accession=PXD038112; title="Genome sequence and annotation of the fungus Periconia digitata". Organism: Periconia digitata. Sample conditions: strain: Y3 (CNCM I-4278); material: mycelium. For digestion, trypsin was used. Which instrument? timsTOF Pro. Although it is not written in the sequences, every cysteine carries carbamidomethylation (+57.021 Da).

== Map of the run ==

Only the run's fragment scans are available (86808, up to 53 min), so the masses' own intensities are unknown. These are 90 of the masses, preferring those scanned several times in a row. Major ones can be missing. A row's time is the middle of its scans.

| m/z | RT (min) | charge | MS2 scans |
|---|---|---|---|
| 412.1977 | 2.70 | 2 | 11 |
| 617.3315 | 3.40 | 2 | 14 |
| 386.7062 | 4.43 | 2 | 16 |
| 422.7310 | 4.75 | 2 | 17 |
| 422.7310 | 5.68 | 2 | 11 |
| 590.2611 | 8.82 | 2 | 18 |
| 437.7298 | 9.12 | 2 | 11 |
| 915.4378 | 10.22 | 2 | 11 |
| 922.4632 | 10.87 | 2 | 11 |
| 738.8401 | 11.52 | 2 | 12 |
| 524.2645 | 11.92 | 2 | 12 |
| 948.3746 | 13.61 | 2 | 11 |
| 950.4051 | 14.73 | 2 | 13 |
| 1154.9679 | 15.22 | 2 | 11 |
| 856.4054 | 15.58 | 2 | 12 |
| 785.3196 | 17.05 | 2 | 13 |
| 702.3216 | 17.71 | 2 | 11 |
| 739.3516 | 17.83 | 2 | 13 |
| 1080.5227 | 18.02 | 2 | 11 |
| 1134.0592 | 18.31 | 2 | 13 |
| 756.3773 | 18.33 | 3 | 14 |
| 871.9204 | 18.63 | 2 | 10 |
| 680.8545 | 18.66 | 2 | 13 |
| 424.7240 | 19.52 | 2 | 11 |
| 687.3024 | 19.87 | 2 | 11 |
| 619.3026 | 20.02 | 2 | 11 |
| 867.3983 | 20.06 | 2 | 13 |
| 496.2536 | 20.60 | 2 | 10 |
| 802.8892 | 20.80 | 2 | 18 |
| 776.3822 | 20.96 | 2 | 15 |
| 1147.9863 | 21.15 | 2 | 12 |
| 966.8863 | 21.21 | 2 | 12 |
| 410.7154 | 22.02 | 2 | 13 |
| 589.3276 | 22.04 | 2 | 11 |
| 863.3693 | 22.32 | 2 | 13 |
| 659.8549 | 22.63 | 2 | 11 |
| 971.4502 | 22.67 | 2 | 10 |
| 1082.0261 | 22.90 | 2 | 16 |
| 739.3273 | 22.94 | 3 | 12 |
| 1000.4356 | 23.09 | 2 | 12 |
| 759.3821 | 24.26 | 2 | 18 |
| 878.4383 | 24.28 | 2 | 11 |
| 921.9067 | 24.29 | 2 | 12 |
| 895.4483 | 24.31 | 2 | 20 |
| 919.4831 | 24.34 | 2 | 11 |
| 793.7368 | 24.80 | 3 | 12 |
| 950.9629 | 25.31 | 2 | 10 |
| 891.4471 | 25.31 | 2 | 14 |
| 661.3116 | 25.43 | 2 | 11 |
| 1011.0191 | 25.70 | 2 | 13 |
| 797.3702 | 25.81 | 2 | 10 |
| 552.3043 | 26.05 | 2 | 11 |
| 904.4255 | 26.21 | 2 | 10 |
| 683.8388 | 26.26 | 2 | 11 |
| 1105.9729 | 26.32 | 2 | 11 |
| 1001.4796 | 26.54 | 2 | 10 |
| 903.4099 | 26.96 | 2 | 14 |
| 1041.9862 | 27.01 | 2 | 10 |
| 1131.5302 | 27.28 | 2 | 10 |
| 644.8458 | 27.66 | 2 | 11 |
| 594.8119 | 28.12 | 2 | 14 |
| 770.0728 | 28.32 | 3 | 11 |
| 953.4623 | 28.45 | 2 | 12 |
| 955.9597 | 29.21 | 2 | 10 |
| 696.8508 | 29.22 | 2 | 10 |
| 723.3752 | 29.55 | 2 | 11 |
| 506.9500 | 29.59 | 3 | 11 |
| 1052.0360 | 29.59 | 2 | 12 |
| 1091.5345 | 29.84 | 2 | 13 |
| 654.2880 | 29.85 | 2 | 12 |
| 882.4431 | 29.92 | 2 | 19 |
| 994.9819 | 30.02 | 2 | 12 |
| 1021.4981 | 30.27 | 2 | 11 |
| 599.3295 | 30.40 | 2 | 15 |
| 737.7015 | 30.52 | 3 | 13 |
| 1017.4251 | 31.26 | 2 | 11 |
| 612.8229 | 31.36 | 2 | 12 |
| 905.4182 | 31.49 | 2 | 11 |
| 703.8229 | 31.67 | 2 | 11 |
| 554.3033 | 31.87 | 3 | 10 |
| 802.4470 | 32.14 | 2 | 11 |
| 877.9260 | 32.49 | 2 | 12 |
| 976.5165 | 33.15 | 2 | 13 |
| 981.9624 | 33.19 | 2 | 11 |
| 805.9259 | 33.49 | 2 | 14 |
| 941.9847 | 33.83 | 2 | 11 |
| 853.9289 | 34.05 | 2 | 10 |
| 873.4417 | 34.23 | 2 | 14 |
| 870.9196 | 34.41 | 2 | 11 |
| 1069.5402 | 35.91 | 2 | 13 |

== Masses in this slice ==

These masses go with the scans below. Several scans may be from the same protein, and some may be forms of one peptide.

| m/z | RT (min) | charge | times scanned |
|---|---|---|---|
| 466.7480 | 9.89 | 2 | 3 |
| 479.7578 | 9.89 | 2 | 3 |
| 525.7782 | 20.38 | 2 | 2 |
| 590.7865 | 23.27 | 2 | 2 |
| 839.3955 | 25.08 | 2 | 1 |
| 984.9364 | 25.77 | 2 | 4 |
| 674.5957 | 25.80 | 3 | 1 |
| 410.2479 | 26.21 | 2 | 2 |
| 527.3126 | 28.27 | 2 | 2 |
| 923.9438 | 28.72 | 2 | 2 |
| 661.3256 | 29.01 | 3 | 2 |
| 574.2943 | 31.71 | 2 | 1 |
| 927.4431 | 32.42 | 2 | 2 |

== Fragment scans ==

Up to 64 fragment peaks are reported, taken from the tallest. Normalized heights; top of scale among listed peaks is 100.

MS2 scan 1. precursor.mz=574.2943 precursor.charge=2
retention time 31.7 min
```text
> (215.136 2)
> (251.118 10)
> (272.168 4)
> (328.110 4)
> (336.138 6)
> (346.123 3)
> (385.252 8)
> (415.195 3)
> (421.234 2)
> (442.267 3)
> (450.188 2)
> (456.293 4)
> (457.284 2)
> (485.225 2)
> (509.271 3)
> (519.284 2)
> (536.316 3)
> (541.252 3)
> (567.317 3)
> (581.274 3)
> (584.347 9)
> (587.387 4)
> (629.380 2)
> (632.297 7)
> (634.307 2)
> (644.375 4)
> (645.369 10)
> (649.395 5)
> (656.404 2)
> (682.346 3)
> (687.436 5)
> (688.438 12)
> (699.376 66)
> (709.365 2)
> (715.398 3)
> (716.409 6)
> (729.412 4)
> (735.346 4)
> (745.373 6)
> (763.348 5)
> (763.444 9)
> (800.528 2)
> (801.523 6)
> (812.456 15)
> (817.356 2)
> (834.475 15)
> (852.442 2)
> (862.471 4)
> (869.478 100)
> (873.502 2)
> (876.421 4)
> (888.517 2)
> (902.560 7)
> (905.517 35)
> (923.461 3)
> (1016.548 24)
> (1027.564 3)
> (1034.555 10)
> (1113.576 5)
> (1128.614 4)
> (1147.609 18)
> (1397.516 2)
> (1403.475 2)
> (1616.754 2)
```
Peptide: MFGIDQAIPR
Confidence: near certain
Source protein: FAD/NAD(P)-binding domain-containing protein (PDIGIT_LOCUS9932, A0A9W4UII8)
What each peak is: 251.118 -> a2, 272.168 -> y2, 336.138 -> b3, 385.252 -> y3, 456.293 -> y4, 567.317 -> y5-NH3, 584.347 -> y5, 682.346 -> y6-NH3, 699.376 -> y6, 735.346 -> a7, 763.348 -> b7, 812.456 -> y7, 852.442 -> y8-NH3, 869.478 -> y8, 876.421 -> b8, 1016.548 -> y9

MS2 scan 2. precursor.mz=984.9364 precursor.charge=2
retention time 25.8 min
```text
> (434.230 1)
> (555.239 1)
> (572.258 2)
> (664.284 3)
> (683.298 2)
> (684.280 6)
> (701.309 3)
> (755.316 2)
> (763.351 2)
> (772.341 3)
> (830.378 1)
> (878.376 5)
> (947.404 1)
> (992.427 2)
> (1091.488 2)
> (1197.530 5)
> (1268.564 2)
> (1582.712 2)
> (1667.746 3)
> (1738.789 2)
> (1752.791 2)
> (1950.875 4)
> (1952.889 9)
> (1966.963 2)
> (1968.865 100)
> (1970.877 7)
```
Peptide: ESGLANEAGYVDVDDGTTR
Confidence: near certain
Source protein: FAD/NAD(P)-binding domain-containing protein (PDIGIT_LOCUS9932, A0A9W4UII8)
What each peak is: 434.230 -> y4, 555.239 -> b6-NH3, 572.258 -> b6, 664.284 -> y6, 683.298 -> b7-H2O, 684.280 -> b7-NH3, 701.309 -> b7, 755.316 -> b8-NH3, 763.351 -> y7, 772.341 -> b8, 878.376 -> y8, 992.427 -> b10, 1091.488 -> b11, 1197.530 -> y11, 1268.564 -> y12, 1752.791 -> y17, 1968.865 -> prec

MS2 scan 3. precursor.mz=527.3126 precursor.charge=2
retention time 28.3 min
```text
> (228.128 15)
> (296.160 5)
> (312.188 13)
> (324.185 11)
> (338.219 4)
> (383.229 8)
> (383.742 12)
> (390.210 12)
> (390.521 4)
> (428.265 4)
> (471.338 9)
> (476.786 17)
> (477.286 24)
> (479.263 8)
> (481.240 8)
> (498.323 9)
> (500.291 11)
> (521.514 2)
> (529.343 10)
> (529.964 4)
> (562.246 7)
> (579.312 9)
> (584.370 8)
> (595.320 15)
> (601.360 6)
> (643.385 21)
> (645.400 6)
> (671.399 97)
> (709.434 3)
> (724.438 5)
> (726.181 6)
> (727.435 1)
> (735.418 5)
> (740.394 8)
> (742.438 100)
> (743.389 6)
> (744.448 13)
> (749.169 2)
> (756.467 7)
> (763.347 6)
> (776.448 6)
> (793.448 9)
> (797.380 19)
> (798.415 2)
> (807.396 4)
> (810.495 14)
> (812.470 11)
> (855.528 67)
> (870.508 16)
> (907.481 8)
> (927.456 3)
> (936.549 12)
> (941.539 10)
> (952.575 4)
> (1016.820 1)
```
Peptide: TPLASLINPK
Confidence: near certain
Source protein: FAD/NAD(P)-binding domain-containing protein (PDIGIT_LOCUS9932, A0A9W4UII8)
What each peak is: 312.188 -> b3, 383.229 -> b4, 428.265 -> y8^2+, 476.786 -> y9^2+, 584.370 -> y5, 671.399 -> y6, 724.438 -> y7-H2O, 742.438 -> y7, 793.448 -> b8-NH3, 855.528 -> y8, 952.575 -> y9

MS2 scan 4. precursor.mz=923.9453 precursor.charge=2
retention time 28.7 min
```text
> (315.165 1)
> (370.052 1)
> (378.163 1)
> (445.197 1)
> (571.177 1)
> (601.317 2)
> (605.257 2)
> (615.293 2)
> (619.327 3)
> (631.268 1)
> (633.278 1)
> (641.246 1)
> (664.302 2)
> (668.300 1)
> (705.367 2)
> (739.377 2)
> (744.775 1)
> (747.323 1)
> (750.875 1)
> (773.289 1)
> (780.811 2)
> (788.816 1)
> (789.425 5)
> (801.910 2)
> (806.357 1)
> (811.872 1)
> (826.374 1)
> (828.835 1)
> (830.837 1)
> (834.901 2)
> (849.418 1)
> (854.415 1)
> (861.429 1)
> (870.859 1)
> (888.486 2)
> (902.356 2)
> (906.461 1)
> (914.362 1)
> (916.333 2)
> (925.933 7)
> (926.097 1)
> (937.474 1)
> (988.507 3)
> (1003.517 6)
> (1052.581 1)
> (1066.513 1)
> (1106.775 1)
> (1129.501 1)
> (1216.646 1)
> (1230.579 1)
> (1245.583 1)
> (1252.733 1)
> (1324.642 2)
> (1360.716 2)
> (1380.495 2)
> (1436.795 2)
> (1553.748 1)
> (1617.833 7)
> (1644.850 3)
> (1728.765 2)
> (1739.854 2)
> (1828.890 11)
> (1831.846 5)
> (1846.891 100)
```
Peptide: NDLGSGSNVDVAVITEEK
Confidence: very likely
Source protein: proteasome endopeptidase complex (PDIGIT_LOCUS11972, A0A9W4UMD7)
What each peak is: 315.165 -> a3, 601.317 -> y5-H2O, 619.327 -> y5, 631.268 -> b7, 789.425 -> y7, 826.374 -> b9-H2O, 888.486 -> y8, 1003.517 -> y9, 1129.501 -> b12, 1216.646 -> y11, 1324.642 -> b14-NH3, 1360.716 -> y13, 1553.748 -> b16-H2O, 1617.833 -> y16, 1846.891 -> prec

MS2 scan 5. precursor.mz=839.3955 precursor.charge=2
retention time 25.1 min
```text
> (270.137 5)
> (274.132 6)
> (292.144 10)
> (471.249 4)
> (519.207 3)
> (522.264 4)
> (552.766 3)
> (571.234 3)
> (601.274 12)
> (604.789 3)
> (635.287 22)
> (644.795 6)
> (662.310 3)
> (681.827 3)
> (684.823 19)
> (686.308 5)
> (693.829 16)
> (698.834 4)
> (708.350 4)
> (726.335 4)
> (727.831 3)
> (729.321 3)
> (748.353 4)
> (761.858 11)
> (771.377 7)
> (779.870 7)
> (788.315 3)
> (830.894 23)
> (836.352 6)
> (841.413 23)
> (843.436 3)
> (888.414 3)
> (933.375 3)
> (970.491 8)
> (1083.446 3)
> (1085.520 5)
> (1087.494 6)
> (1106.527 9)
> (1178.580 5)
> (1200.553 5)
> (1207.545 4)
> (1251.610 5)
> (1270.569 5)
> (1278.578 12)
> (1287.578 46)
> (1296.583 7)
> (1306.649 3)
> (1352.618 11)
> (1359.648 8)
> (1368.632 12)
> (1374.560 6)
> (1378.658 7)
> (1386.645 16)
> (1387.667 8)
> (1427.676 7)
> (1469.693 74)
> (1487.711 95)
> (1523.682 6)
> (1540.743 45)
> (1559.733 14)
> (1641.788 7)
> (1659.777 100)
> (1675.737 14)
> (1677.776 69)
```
Peptide: YVTVHELQDDSVTAT
Confidence: near certain
Source protein: proteasome endopeptidase complex (PDIGIT_LOCUS11972, A0A9W4UMD7)
What each peak is: 635.287 -> b11-H2O^2+, 684.823 -> b12-H2O^2+, 693.829 -> b12^2+, 779.870 -> b14^2+, 830.894 -> prec-NH3^2+, 836.352 -> y8, 970.491 -> b8, 1085.520 -> b9, 1200.553 -> b10, 1270.569 -> b11-NH3, 1287.578 -> b11, 1296.583 -> y12-H2O, 1368.632 -> b12-H2O, 1386.645 -> b12, 1469.693 -> b13-H2O, 1487.711 -> b13, 1540.743 -> b14-H2O

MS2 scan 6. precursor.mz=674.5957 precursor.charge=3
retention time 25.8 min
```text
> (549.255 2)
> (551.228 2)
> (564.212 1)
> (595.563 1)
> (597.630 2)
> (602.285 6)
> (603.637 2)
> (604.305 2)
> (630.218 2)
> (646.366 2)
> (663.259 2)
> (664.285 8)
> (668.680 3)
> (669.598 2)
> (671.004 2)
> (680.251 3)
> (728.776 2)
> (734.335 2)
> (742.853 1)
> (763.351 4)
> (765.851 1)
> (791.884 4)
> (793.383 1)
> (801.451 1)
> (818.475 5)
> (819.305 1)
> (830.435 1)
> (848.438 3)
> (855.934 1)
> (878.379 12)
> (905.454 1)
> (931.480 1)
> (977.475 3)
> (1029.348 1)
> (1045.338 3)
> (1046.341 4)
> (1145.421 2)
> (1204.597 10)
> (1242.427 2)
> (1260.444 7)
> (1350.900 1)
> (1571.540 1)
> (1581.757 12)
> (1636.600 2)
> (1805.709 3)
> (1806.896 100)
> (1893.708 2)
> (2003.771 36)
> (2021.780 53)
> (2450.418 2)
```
Peptide: ESGLANEAGYVDVDDGTTR + an iron(III) ion in place of three protons (+52.911 Da) (site open)
Confidence: toss-up
Source protein: FAD/NAD(P)-binding domain-containing protein (PDIGIT_LOCUS9932, A0A9W4UII8), if the peptide is right
What each peak is: 549.255 -> y5, 664.285 -> y6, 763.351 -> y7, 878.379 -> y8, 1045.338 -> b10, 1571.540 -> b15-NH3, 1805.709 -> y17, 2021.780 -> prec

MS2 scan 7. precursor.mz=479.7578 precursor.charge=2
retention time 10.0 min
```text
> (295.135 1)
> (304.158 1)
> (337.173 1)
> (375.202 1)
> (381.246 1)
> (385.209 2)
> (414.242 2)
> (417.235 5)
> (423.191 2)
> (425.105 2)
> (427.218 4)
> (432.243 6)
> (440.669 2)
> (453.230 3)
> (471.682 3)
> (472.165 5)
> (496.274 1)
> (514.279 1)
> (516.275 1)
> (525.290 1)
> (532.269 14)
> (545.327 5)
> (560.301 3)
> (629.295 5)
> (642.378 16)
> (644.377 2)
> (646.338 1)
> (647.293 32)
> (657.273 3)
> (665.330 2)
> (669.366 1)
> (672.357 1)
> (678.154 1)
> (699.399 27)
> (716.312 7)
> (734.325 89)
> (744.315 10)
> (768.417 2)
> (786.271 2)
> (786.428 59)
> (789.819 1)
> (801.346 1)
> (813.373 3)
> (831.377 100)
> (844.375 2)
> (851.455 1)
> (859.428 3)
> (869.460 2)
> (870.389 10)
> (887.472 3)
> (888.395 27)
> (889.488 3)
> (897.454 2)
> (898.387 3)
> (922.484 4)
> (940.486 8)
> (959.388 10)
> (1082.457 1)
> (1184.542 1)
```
Peptide: ATSGPIVADK
Confidence: near certain
Source protein: proteasome endopeptidase complex (PDIGIT_LOCUS11972, A0A9W4UMD7)
What each peak is: 381.246 -> int. PIVA, 385.209 -> y8-NH3^2+, 432.243 -> y4, 496.274 -> int. PIVAD, 545.327 -> y5, 642.378 -> y6, 699.399 -> y7, 768.417 -> y8-H2O, 786.428 -> y8, 869.460 -> y9-H2O, 887.472 -> y9
Probably co-isolated: AGPSDDIER, charge 2, m/z 480.22; its peaks: 304.158 -> y2, 532.269 -> y4, 647.293 -> y5, 734.325 -> y6, 831.377 -> y7, 888.395 -> y8

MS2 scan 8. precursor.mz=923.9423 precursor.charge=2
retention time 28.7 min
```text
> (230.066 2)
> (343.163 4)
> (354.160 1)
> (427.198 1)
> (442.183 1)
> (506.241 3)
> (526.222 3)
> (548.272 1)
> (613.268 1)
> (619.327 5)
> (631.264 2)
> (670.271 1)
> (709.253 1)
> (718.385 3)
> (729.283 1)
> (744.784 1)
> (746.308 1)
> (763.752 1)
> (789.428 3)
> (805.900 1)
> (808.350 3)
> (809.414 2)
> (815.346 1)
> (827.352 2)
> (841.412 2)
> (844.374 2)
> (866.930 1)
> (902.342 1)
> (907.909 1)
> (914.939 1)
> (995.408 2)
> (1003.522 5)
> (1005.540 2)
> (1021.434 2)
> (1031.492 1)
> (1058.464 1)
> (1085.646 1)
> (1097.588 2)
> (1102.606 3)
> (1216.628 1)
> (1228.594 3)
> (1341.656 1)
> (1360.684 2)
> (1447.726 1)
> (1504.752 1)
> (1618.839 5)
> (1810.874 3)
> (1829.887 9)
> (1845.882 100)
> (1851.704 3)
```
Same precursor as scan 4 and at about the same time. Shared peaks include scan 4's b7, y5, y7, y9 and y11.
Peptide: NDLGSGSNVDVAVITEEK
Confidence: near certain
Source protein: proteasome endopeptidase complex (PDIGIT_LOCUS11972, A0A9W4UMD7)
What each peak is: 343.163 -> b3, 506.241 -> y4, 526.222 -> b6-H2O, 619.327 -> y5, 631.264 -> b7, 718.385 -> y6, 789.428 -> y7, 809.414 -> y16^2+, 827.352 -> b9-NH3, 844.374 -> b9, 866.930 -> y17^2+, 914.939 -> prec-H2O^2+, 1003.522 -> y9, 1058.464 -> b11, 1102.606 -> y10, 1216.628 -> y11, 1341.656 -> b14, 1360.684 -> y13, 1447.726 -> y14, 1504.752 -> y15

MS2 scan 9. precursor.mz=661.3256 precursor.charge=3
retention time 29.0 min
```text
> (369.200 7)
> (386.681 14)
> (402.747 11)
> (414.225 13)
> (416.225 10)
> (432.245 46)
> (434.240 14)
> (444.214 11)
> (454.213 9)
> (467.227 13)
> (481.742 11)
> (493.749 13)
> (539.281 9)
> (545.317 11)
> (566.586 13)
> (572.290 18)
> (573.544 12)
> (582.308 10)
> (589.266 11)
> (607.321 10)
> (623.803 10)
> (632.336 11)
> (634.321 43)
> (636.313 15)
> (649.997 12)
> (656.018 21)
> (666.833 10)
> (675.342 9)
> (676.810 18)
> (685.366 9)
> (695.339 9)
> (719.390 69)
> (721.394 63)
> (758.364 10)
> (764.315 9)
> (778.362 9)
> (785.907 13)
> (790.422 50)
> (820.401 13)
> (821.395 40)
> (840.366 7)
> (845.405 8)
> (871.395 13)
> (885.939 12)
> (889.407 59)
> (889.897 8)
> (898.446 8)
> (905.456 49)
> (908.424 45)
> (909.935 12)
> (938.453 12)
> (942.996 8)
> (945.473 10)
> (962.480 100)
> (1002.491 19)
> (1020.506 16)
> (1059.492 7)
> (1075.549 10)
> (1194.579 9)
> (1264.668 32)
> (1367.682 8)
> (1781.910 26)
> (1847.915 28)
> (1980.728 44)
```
Peptide: KYENVWSIGDASSLPTSK
Confidence: very likely
Source protein: FAD/NAD(P)-binding domain-containing protein (PDIGIT_LOCUS9932, A0A9W4UII8)
What each peak is: 432.245 -> y4, 454.213 -> b7^2+, 481.742 -> y10^2+, 539.281 -> b9^2+, 623.803 -> b11-NH3^2+, 634.321 -> b5, 719.390 -> y7, 790.422 -> y8, 820.401 -> b6, 889.407 -> b7-H2O, 905.456 -> y9, 909.935 -> b17-NH3^2+, 962.480 -> y10, 1002.491 -> b8-H2O, 1020.506 -> b8, 1075.549 -> y11

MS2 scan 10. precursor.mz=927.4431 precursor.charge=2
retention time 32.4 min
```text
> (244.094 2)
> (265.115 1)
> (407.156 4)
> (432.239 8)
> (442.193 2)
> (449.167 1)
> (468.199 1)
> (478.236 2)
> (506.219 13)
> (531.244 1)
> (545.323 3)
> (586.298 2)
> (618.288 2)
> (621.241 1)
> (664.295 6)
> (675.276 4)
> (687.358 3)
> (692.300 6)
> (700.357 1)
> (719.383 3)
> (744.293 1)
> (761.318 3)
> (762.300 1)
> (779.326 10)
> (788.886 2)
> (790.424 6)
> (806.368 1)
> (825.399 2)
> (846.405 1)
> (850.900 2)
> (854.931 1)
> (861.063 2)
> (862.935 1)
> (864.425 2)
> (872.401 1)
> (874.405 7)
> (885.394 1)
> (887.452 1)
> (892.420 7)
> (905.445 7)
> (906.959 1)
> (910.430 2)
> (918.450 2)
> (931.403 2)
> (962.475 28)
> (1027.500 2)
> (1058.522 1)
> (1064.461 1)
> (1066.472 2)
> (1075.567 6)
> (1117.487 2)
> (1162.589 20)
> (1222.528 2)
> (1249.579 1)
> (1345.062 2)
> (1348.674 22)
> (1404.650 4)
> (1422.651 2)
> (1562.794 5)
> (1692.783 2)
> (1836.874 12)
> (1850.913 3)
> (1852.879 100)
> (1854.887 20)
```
Compared with scan 9, this peptide measures about 128.08 Da lighter. Recurring here: scan 9's y4, y7, y8, y9, y10 and y11. Moved by the same mass: scan 9's b8 to 892.420 (b7 here).
Peptide: YENVWSIGDASSLPTSK
Confidence: near certain
Source protein: FAD/NAD(P)-binding domain-containing protein (PDIGIT_LOCUS9932, A0A9W4UII8)
What each peak is: 265.115 -> a2, 407.156 -> b3, 432.239 -> y4, 506.219 -> b4, 545.323 -> y5, 675.276 -> b5-NH3, 692.300 -> b5, 719.383 -> y7, 761.318 -> b6-H2O, 762.300 -> b6-NH3, 779.326 -> b6, 790.424 -> y8, 864.425 -> a7, 874.405 -> b7-H2O, 887.452 -> y9-H2O, 892.420 -> b7, 905.445 -> y9, 918.450 -> prec-H2O^2+, 962.475 -> y10, 1058.522 -> y11-NH3, 1064.461 -> b9, 1075.567 -> y11, 1117.487 -> b10-H2O, 1162.589 -> y12, 1222.528 -> b11, 1348.674 -> y13, 1404.650 -> b13-H2O, 1422.651 -> b13

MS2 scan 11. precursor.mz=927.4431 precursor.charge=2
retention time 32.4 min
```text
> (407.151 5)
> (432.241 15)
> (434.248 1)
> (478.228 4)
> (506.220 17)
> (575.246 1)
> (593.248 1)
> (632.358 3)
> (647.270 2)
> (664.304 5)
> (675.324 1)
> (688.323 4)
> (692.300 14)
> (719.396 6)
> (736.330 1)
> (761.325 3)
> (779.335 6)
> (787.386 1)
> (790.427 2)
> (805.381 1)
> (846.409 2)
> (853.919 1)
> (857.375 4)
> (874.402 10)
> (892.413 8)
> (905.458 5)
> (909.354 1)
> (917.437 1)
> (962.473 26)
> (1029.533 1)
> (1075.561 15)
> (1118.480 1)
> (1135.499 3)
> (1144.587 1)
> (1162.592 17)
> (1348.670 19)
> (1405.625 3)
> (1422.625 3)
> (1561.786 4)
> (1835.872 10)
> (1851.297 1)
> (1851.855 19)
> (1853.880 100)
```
Same precursor as scan 10 and at about the same time. Recurring here: scan 10's y4, y7, y8, y9, y10, y11, y12 and y13.
Peptide: YENVWSIGDASSLPTSK
Confidence: near certain
Source protein: FAD/NAD(P)-binding domain-containing protein (PDIGIT_LOCUS9932, A0A9W4UII8)
What each peak is: 407.151 -> b3, 432.241 -> y4, 478.228 -> a4, 506.220 -> b4, 632.358 -> y6, 664.304 -> a5, 692.300 -> b5, 719.396 -> y7, 761.325 -> b6-H2O, 779.335 -> b6, 790.427 -> y8, 874.402 -> b7-H2O, 892.413 -> b7, 905.458 -> y9, 962.473 -> y10, 1075.561 -> y11, 1118.480 -> b10-NH3, 1135.499 -> b10, 1144.587 -> y12-H2O, 1162.592 -> y12, 1348.670 -> y13, 1405.625 -> b13-NH3, 1561.786 -> y15, 1853.880 -> prec

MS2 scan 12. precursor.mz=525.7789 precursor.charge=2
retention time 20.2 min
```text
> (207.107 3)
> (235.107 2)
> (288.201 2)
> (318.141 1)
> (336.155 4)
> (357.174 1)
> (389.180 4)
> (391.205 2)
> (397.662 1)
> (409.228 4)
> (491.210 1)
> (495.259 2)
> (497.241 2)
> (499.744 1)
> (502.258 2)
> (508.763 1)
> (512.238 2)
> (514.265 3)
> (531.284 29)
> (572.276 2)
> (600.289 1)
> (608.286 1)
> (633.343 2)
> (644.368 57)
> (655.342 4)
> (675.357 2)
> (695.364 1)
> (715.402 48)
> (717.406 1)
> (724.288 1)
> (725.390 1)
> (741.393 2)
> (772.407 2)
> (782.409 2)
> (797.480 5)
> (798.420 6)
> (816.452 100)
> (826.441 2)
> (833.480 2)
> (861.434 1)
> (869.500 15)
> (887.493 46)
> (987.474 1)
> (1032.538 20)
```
Peptide: YATALNELR
Confidence: near certain
Source protein: FAD/NAD(P)-binding domain-containing protein (PDIGIT_LOCUS9932, A0A9W4UII8)
What each peak is: 235.107 -> b2, 288.201 -> y2, 318.141 -> b3-H2O, 336.155 -> b3, 357.174 -> int. LNE, 389.180 -> b4-H2O, 502.258 -> b5-H2O, 514.265 -> y4-NH3, 531.284 -> y4, 644.368 -> y5, 715.402 -> y6, 816.452 -> y7, 887.493 -> y8

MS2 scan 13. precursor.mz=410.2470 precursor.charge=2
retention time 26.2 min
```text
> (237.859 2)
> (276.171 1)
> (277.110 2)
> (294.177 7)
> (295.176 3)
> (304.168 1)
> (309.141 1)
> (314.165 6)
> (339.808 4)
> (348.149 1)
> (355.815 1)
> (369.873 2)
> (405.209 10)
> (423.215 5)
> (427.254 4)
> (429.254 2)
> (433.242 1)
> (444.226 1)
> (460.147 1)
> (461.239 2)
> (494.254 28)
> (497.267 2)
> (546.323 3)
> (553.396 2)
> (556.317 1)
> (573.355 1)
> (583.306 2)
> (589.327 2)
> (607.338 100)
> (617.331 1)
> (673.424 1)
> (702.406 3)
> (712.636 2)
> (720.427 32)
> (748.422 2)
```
Peptide: VLLAEFK
Confidence: near certain
Source protein: FAD/NAD(P)-binding domain-containing protein (PDIGIT_LOCUS9932, A0A9W4UII8)
What each peak is: 276.171 -> y2-H2O, 294.177 -> y2, 295.176 -> y5-H2O^2+, 405.209 -> y3-H2O, 427.254 -> int. LLAE, 461.239 -> int. LAEF, 494.254 -> y4, 589.327 -> y5-H2O, 607.338 -> y5, 702.406 -> y6-H2O, 720.427 -> y6

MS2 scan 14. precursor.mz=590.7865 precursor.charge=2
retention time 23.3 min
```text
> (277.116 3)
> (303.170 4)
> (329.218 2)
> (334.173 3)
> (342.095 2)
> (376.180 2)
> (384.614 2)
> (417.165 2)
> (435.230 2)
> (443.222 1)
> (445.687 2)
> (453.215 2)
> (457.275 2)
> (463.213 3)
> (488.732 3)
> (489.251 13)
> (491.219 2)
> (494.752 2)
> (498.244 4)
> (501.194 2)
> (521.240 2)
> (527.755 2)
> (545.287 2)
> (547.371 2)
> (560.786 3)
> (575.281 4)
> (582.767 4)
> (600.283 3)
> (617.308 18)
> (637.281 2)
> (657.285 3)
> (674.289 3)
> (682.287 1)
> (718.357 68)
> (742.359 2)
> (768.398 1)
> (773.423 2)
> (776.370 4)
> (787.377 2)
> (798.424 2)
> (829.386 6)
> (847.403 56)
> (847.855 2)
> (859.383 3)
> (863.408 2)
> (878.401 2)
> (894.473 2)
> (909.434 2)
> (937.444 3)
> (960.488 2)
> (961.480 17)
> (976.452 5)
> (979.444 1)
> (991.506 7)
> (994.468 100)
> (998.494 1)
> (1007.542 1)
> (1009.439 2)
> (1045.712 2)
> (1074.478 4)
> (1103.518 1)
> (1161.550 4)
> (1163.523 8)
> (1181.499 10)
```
Peptide: SVFETQWQR
Confidence: near certain
Source protein: proteasome endopeptidase complex (PDIGIT_LOCUS11972, A0A9W4UMD7)
What each peak is: 277.116 -> int. FE, 303.170 -> y2, 334.173 -> b3, 463.213 -> b4, 488.732 -> y7-H2O^2+, 489.251 -> y3, 600.283 -> y4-NH3, 617.308 -> y4, 718.357 -> y5, 829.386 -> y6-H2O, 847.403 -> y6, 878.401 -> b7, 976.452 -> y7-H2O, 994.468 -> y7

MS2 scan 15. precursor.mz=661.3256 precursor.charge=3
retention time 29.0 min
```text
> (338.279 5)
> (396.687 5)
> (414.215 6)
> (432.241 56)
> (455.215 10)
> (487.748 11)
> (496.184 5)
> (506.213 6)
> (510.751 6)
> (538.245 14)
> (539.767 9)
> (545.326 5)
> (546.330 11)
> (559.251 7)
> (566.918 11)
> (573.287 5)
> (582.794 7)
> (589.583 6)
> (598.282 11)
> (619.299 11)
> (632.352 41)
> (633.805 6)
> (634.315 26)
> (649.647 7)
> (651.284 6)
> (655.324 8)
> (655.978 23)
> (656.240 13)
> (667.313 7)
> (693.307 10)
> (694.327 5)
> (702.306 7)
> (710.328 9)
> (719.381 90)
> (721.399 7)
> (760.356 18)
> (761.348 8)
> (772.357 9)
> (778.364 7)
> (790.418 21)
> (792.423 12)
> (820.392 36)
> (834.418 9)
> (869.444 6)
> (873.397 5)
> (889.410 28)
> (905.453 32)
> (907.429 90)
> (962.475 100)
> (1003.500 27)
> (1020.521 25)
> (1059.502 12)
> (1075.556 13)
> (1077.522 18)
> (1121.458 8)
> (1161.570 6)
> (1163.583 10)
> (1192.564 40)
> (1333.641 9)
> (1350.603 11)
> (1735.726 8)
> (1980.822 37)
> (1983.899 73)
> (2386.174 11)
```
Same precursor as scan 9 and at about the same time. The peaks in common include that scan's b6, b8, y4, y7, y8, y9, y10 and y11.
Peptide: KYENVWSIGDASSLPTSK
Confidence: near certain
Source protein: FAD/NAD(P)-binding domain-containing protein (PDIGIT_LOCUS9932, A0A9W4UII8)
What each peak is: 432.241 -> y4, 510.751 -> b8^2+, 545.326 -> y5, 573.287 -> y12-NH3^2+, 632.352 -> y6, 634.315 -> b5, 655.324 -> prec-H2O^3+, 667.313 -> b12-NH3^2+, 710.328 -> b13-H2O^2+, 719.381 -> y7, 790.418 -> y8, 820.392 -> b6, 889.410 -> b7-H2O, 905.453 -> y9, 907.429 -> b7, 962.475 -> y10, 1003.500 -> b8-NH3, 1020.521 -> b8, 1059.502 -> b9-H2O, 1075.556 -> y11, 1077.522 -> b9, 1192.564 -> b10, 1350.603 -> b12

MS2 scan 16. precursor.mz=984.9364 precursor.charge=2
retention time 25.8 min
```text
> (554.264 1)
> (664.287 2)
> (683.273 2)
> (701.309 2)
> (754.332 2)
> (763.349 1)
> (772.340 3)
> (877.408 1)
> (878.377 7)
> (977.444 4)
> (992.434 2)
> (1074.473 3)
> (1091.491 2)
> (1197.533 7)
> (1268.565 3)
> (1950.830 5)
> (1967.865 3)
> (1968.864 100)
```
Same precursor as scan 2 and at about the same time. The peaks in common include scan 2's b8, b10, b11, y6, y7, y8, y11 and y12.
Peptide: ESGLANEAGYVDVDDGTTR
Confidence: very likely
Source protein: FAD/NAD(P)-binding domain-containing protein (PDIGIT_LOCUS9932, A0A9W4UII8)
What each peak is: 664.287 -> y6, 701.309 -> b7, 754.332 -> b8-H2O, 763.349 -> y7, 772.340 -> b8, 878.377 -> y8, 977.444 -> y9, 992.434 -> b10, 1074.473 -> b11-NH3, 1091.491 -> b11, 1197.533 -> y11, 1268.565 -> y12, 1968.864 -> prec

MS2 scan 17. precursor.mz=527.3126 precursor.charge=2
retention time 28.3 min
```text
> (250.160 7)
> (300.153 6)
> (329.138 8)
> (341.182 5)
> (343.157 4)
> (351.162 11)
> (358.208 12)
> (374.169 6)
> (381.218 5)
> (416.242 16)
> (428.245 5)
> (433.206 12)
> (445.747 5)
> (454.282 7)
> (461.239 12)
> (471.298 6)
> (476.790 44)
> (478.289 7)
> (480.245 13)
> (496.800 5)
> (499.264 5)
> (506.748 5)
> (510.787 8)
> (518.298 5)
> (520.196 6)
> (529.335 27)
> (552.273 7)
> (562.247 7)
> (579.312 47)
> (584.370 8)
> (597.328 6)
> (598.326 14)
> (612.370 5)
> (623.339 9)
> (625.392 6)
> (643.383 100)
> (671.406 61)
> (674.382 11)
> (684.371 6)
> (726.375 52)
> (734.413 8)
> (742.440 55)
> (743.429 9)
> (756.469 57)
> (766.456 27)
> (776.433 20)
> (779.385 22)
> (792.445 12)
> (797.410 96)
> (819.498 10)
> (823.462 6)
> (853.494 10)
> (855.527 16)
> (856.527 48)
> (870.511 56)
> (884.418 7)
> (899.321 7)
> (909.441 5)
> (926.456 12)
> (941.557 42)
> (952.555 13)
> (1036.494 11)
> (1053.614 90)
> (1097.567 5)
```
The same precursor as scan 3 and at about the same time. Recurring here: that scan's y5, y6, y7, y8 and y9^2+.
Peptide: TPLASLINPK
Confidence: near certain
Source protein: FAD/NAD(P)-binding domain-containing protein (PDIGIT_LOCUS9932, A0A9W4UII8)
What each peak is: 341.182 -> y3-NH3, 358.208 -> y3, 471.298 -> y4, 476.790 -> y9^2+, 584.370 -> y5, 671.406 -> y6, 742.440 -> y7, 855.527 -> y8

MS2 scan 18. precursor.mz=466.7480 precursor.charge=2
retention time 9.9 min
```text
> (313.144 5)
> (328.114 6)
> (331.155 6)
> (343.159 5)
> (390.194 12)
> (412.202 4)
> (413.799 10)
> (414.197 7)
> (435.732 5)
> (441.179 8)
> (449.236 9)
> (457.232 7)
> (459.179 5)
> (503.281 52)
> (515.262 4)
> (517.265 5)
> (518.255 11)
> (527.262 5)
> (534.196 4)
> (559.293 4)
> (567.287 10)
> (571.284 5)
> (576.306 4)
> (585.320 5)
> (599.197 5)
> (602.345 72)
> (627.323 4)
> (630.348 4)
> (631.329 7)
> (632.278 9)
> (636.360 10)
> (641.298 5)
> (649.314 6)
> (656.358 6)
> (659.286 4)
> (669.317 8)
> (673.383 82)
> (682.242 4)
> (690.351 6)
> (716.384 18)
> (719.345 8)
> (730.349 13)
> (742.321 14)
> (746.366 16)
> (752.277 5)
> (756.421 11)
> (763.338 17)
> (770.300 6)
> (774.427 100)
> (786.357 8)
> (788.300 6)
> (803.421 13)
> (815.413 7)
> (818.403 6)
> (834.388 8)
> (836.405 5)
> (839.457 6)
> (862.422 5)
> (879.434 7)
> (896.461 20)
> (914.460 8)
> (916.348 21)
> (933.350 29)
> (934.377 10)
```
Peptide: GTTAVLNEK
Confidence: near certain
Source protein: proteasome endopeptidase complex (PDIGIT_LOCUS11972, A0A9W4UMD7)
What each peak is: 313.144 -> b4-H2O, 331.155 -> b4, 390.194 -> y3, 503.281 -> y4, 585.320 -> y5-NH3, 602.345 -> y5, 656.358 -> y6-NH3, 673.383 -> y6, 756.421 -> y7-H2O, 774.427 -> y7

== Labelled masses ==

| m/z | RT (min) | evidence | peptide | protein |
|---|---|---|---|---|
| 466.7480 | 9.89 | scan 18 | GTTAVLNEK | proteasome endopeptidase complex (A0A9W4UMD7) |
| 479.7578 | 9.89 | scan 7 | ATSGPIVADK | proteasome endopeptidase complex (A0A9W4UMD7) |
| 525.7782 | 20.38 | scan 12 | YATALNELR | FAD/NAD(P)-binding domain-containing protein (A0A9W4UII8) |
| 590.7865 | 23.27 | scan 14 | SVFETQWQR | proteasome endopeptidase complex (A0A9W4UMD7) |
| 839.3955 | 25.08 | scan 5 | YVTVHELQDDSVTAT | proteasome endopeptidase complex (A0A9W4UMD7) |
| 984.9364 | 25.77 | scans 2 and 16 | ESGLANEAGYVDVDDGTTR | FAD/NAD(P)-binding domain-containing protein (A0A9W4UII8) |
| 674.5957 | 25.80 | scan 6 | ESGLANEAGYVDVDDGTTR, carrying an iron(III) ion in place of three protons (+52.911 Da) at an undetermined site (only a guess) | FAD/NAD(P)-binding domain-containing protein (A0A9W4UII8), if the peptide is right |
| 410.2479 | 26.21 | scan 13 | VLLAEFK | FAD/NAD(P)-binding domain-containing protein (A0A9W4UII8) |
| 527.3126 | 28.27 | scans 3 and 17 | TPLASLINPK | FAD/NAD(P)-binding domain-containing protein (A0A9W4UII8) |
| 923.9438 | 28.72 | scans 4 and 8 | NDLGSGSNVDVAVITEEK | proteasome endopeptidase complex (A0A9W4UMD7) |
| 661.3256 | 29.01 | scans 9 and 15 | KYENVWSIGDASSLPTSK | FAD/NAD(P)-binding domain-containing protein (A0A9W4UII8) |
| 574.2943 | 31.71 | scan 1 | MFGIDQAIPR | FAD/NAD(P)-binding domain-containing protein (A0A9W4UII8) |
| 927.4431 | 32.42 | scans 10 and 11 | YENVWSIGDASSLPTSK | FAD/NAD(P)-binding domain-containing protein (A0A9W4UII8) |

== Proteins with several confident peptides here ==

- Scans 1, 2, 3, 9, 10, 11, 12, 13, 15, 16 and 17: 7 peptides of FAD/NAD(P)-binding domain-containing protein (PDIGIT_LOCUS9932, A0A9W4UII8). These scans cover residues 83-92, 231-239, 291-309, 312-329, 373-379 and 391-400 of its 432 residues. Scan 6 may belong here too.
- Scans 4, 5, 7, 8, 14 and 18: 5 peptides of proteasome endopeptidase complex (PDIGIT_LOCUS11972, A0A9W4UMD7). These scans cover residues 150-159, 266-274, 295-312, 337-345 and 355-369 of its 377 residues.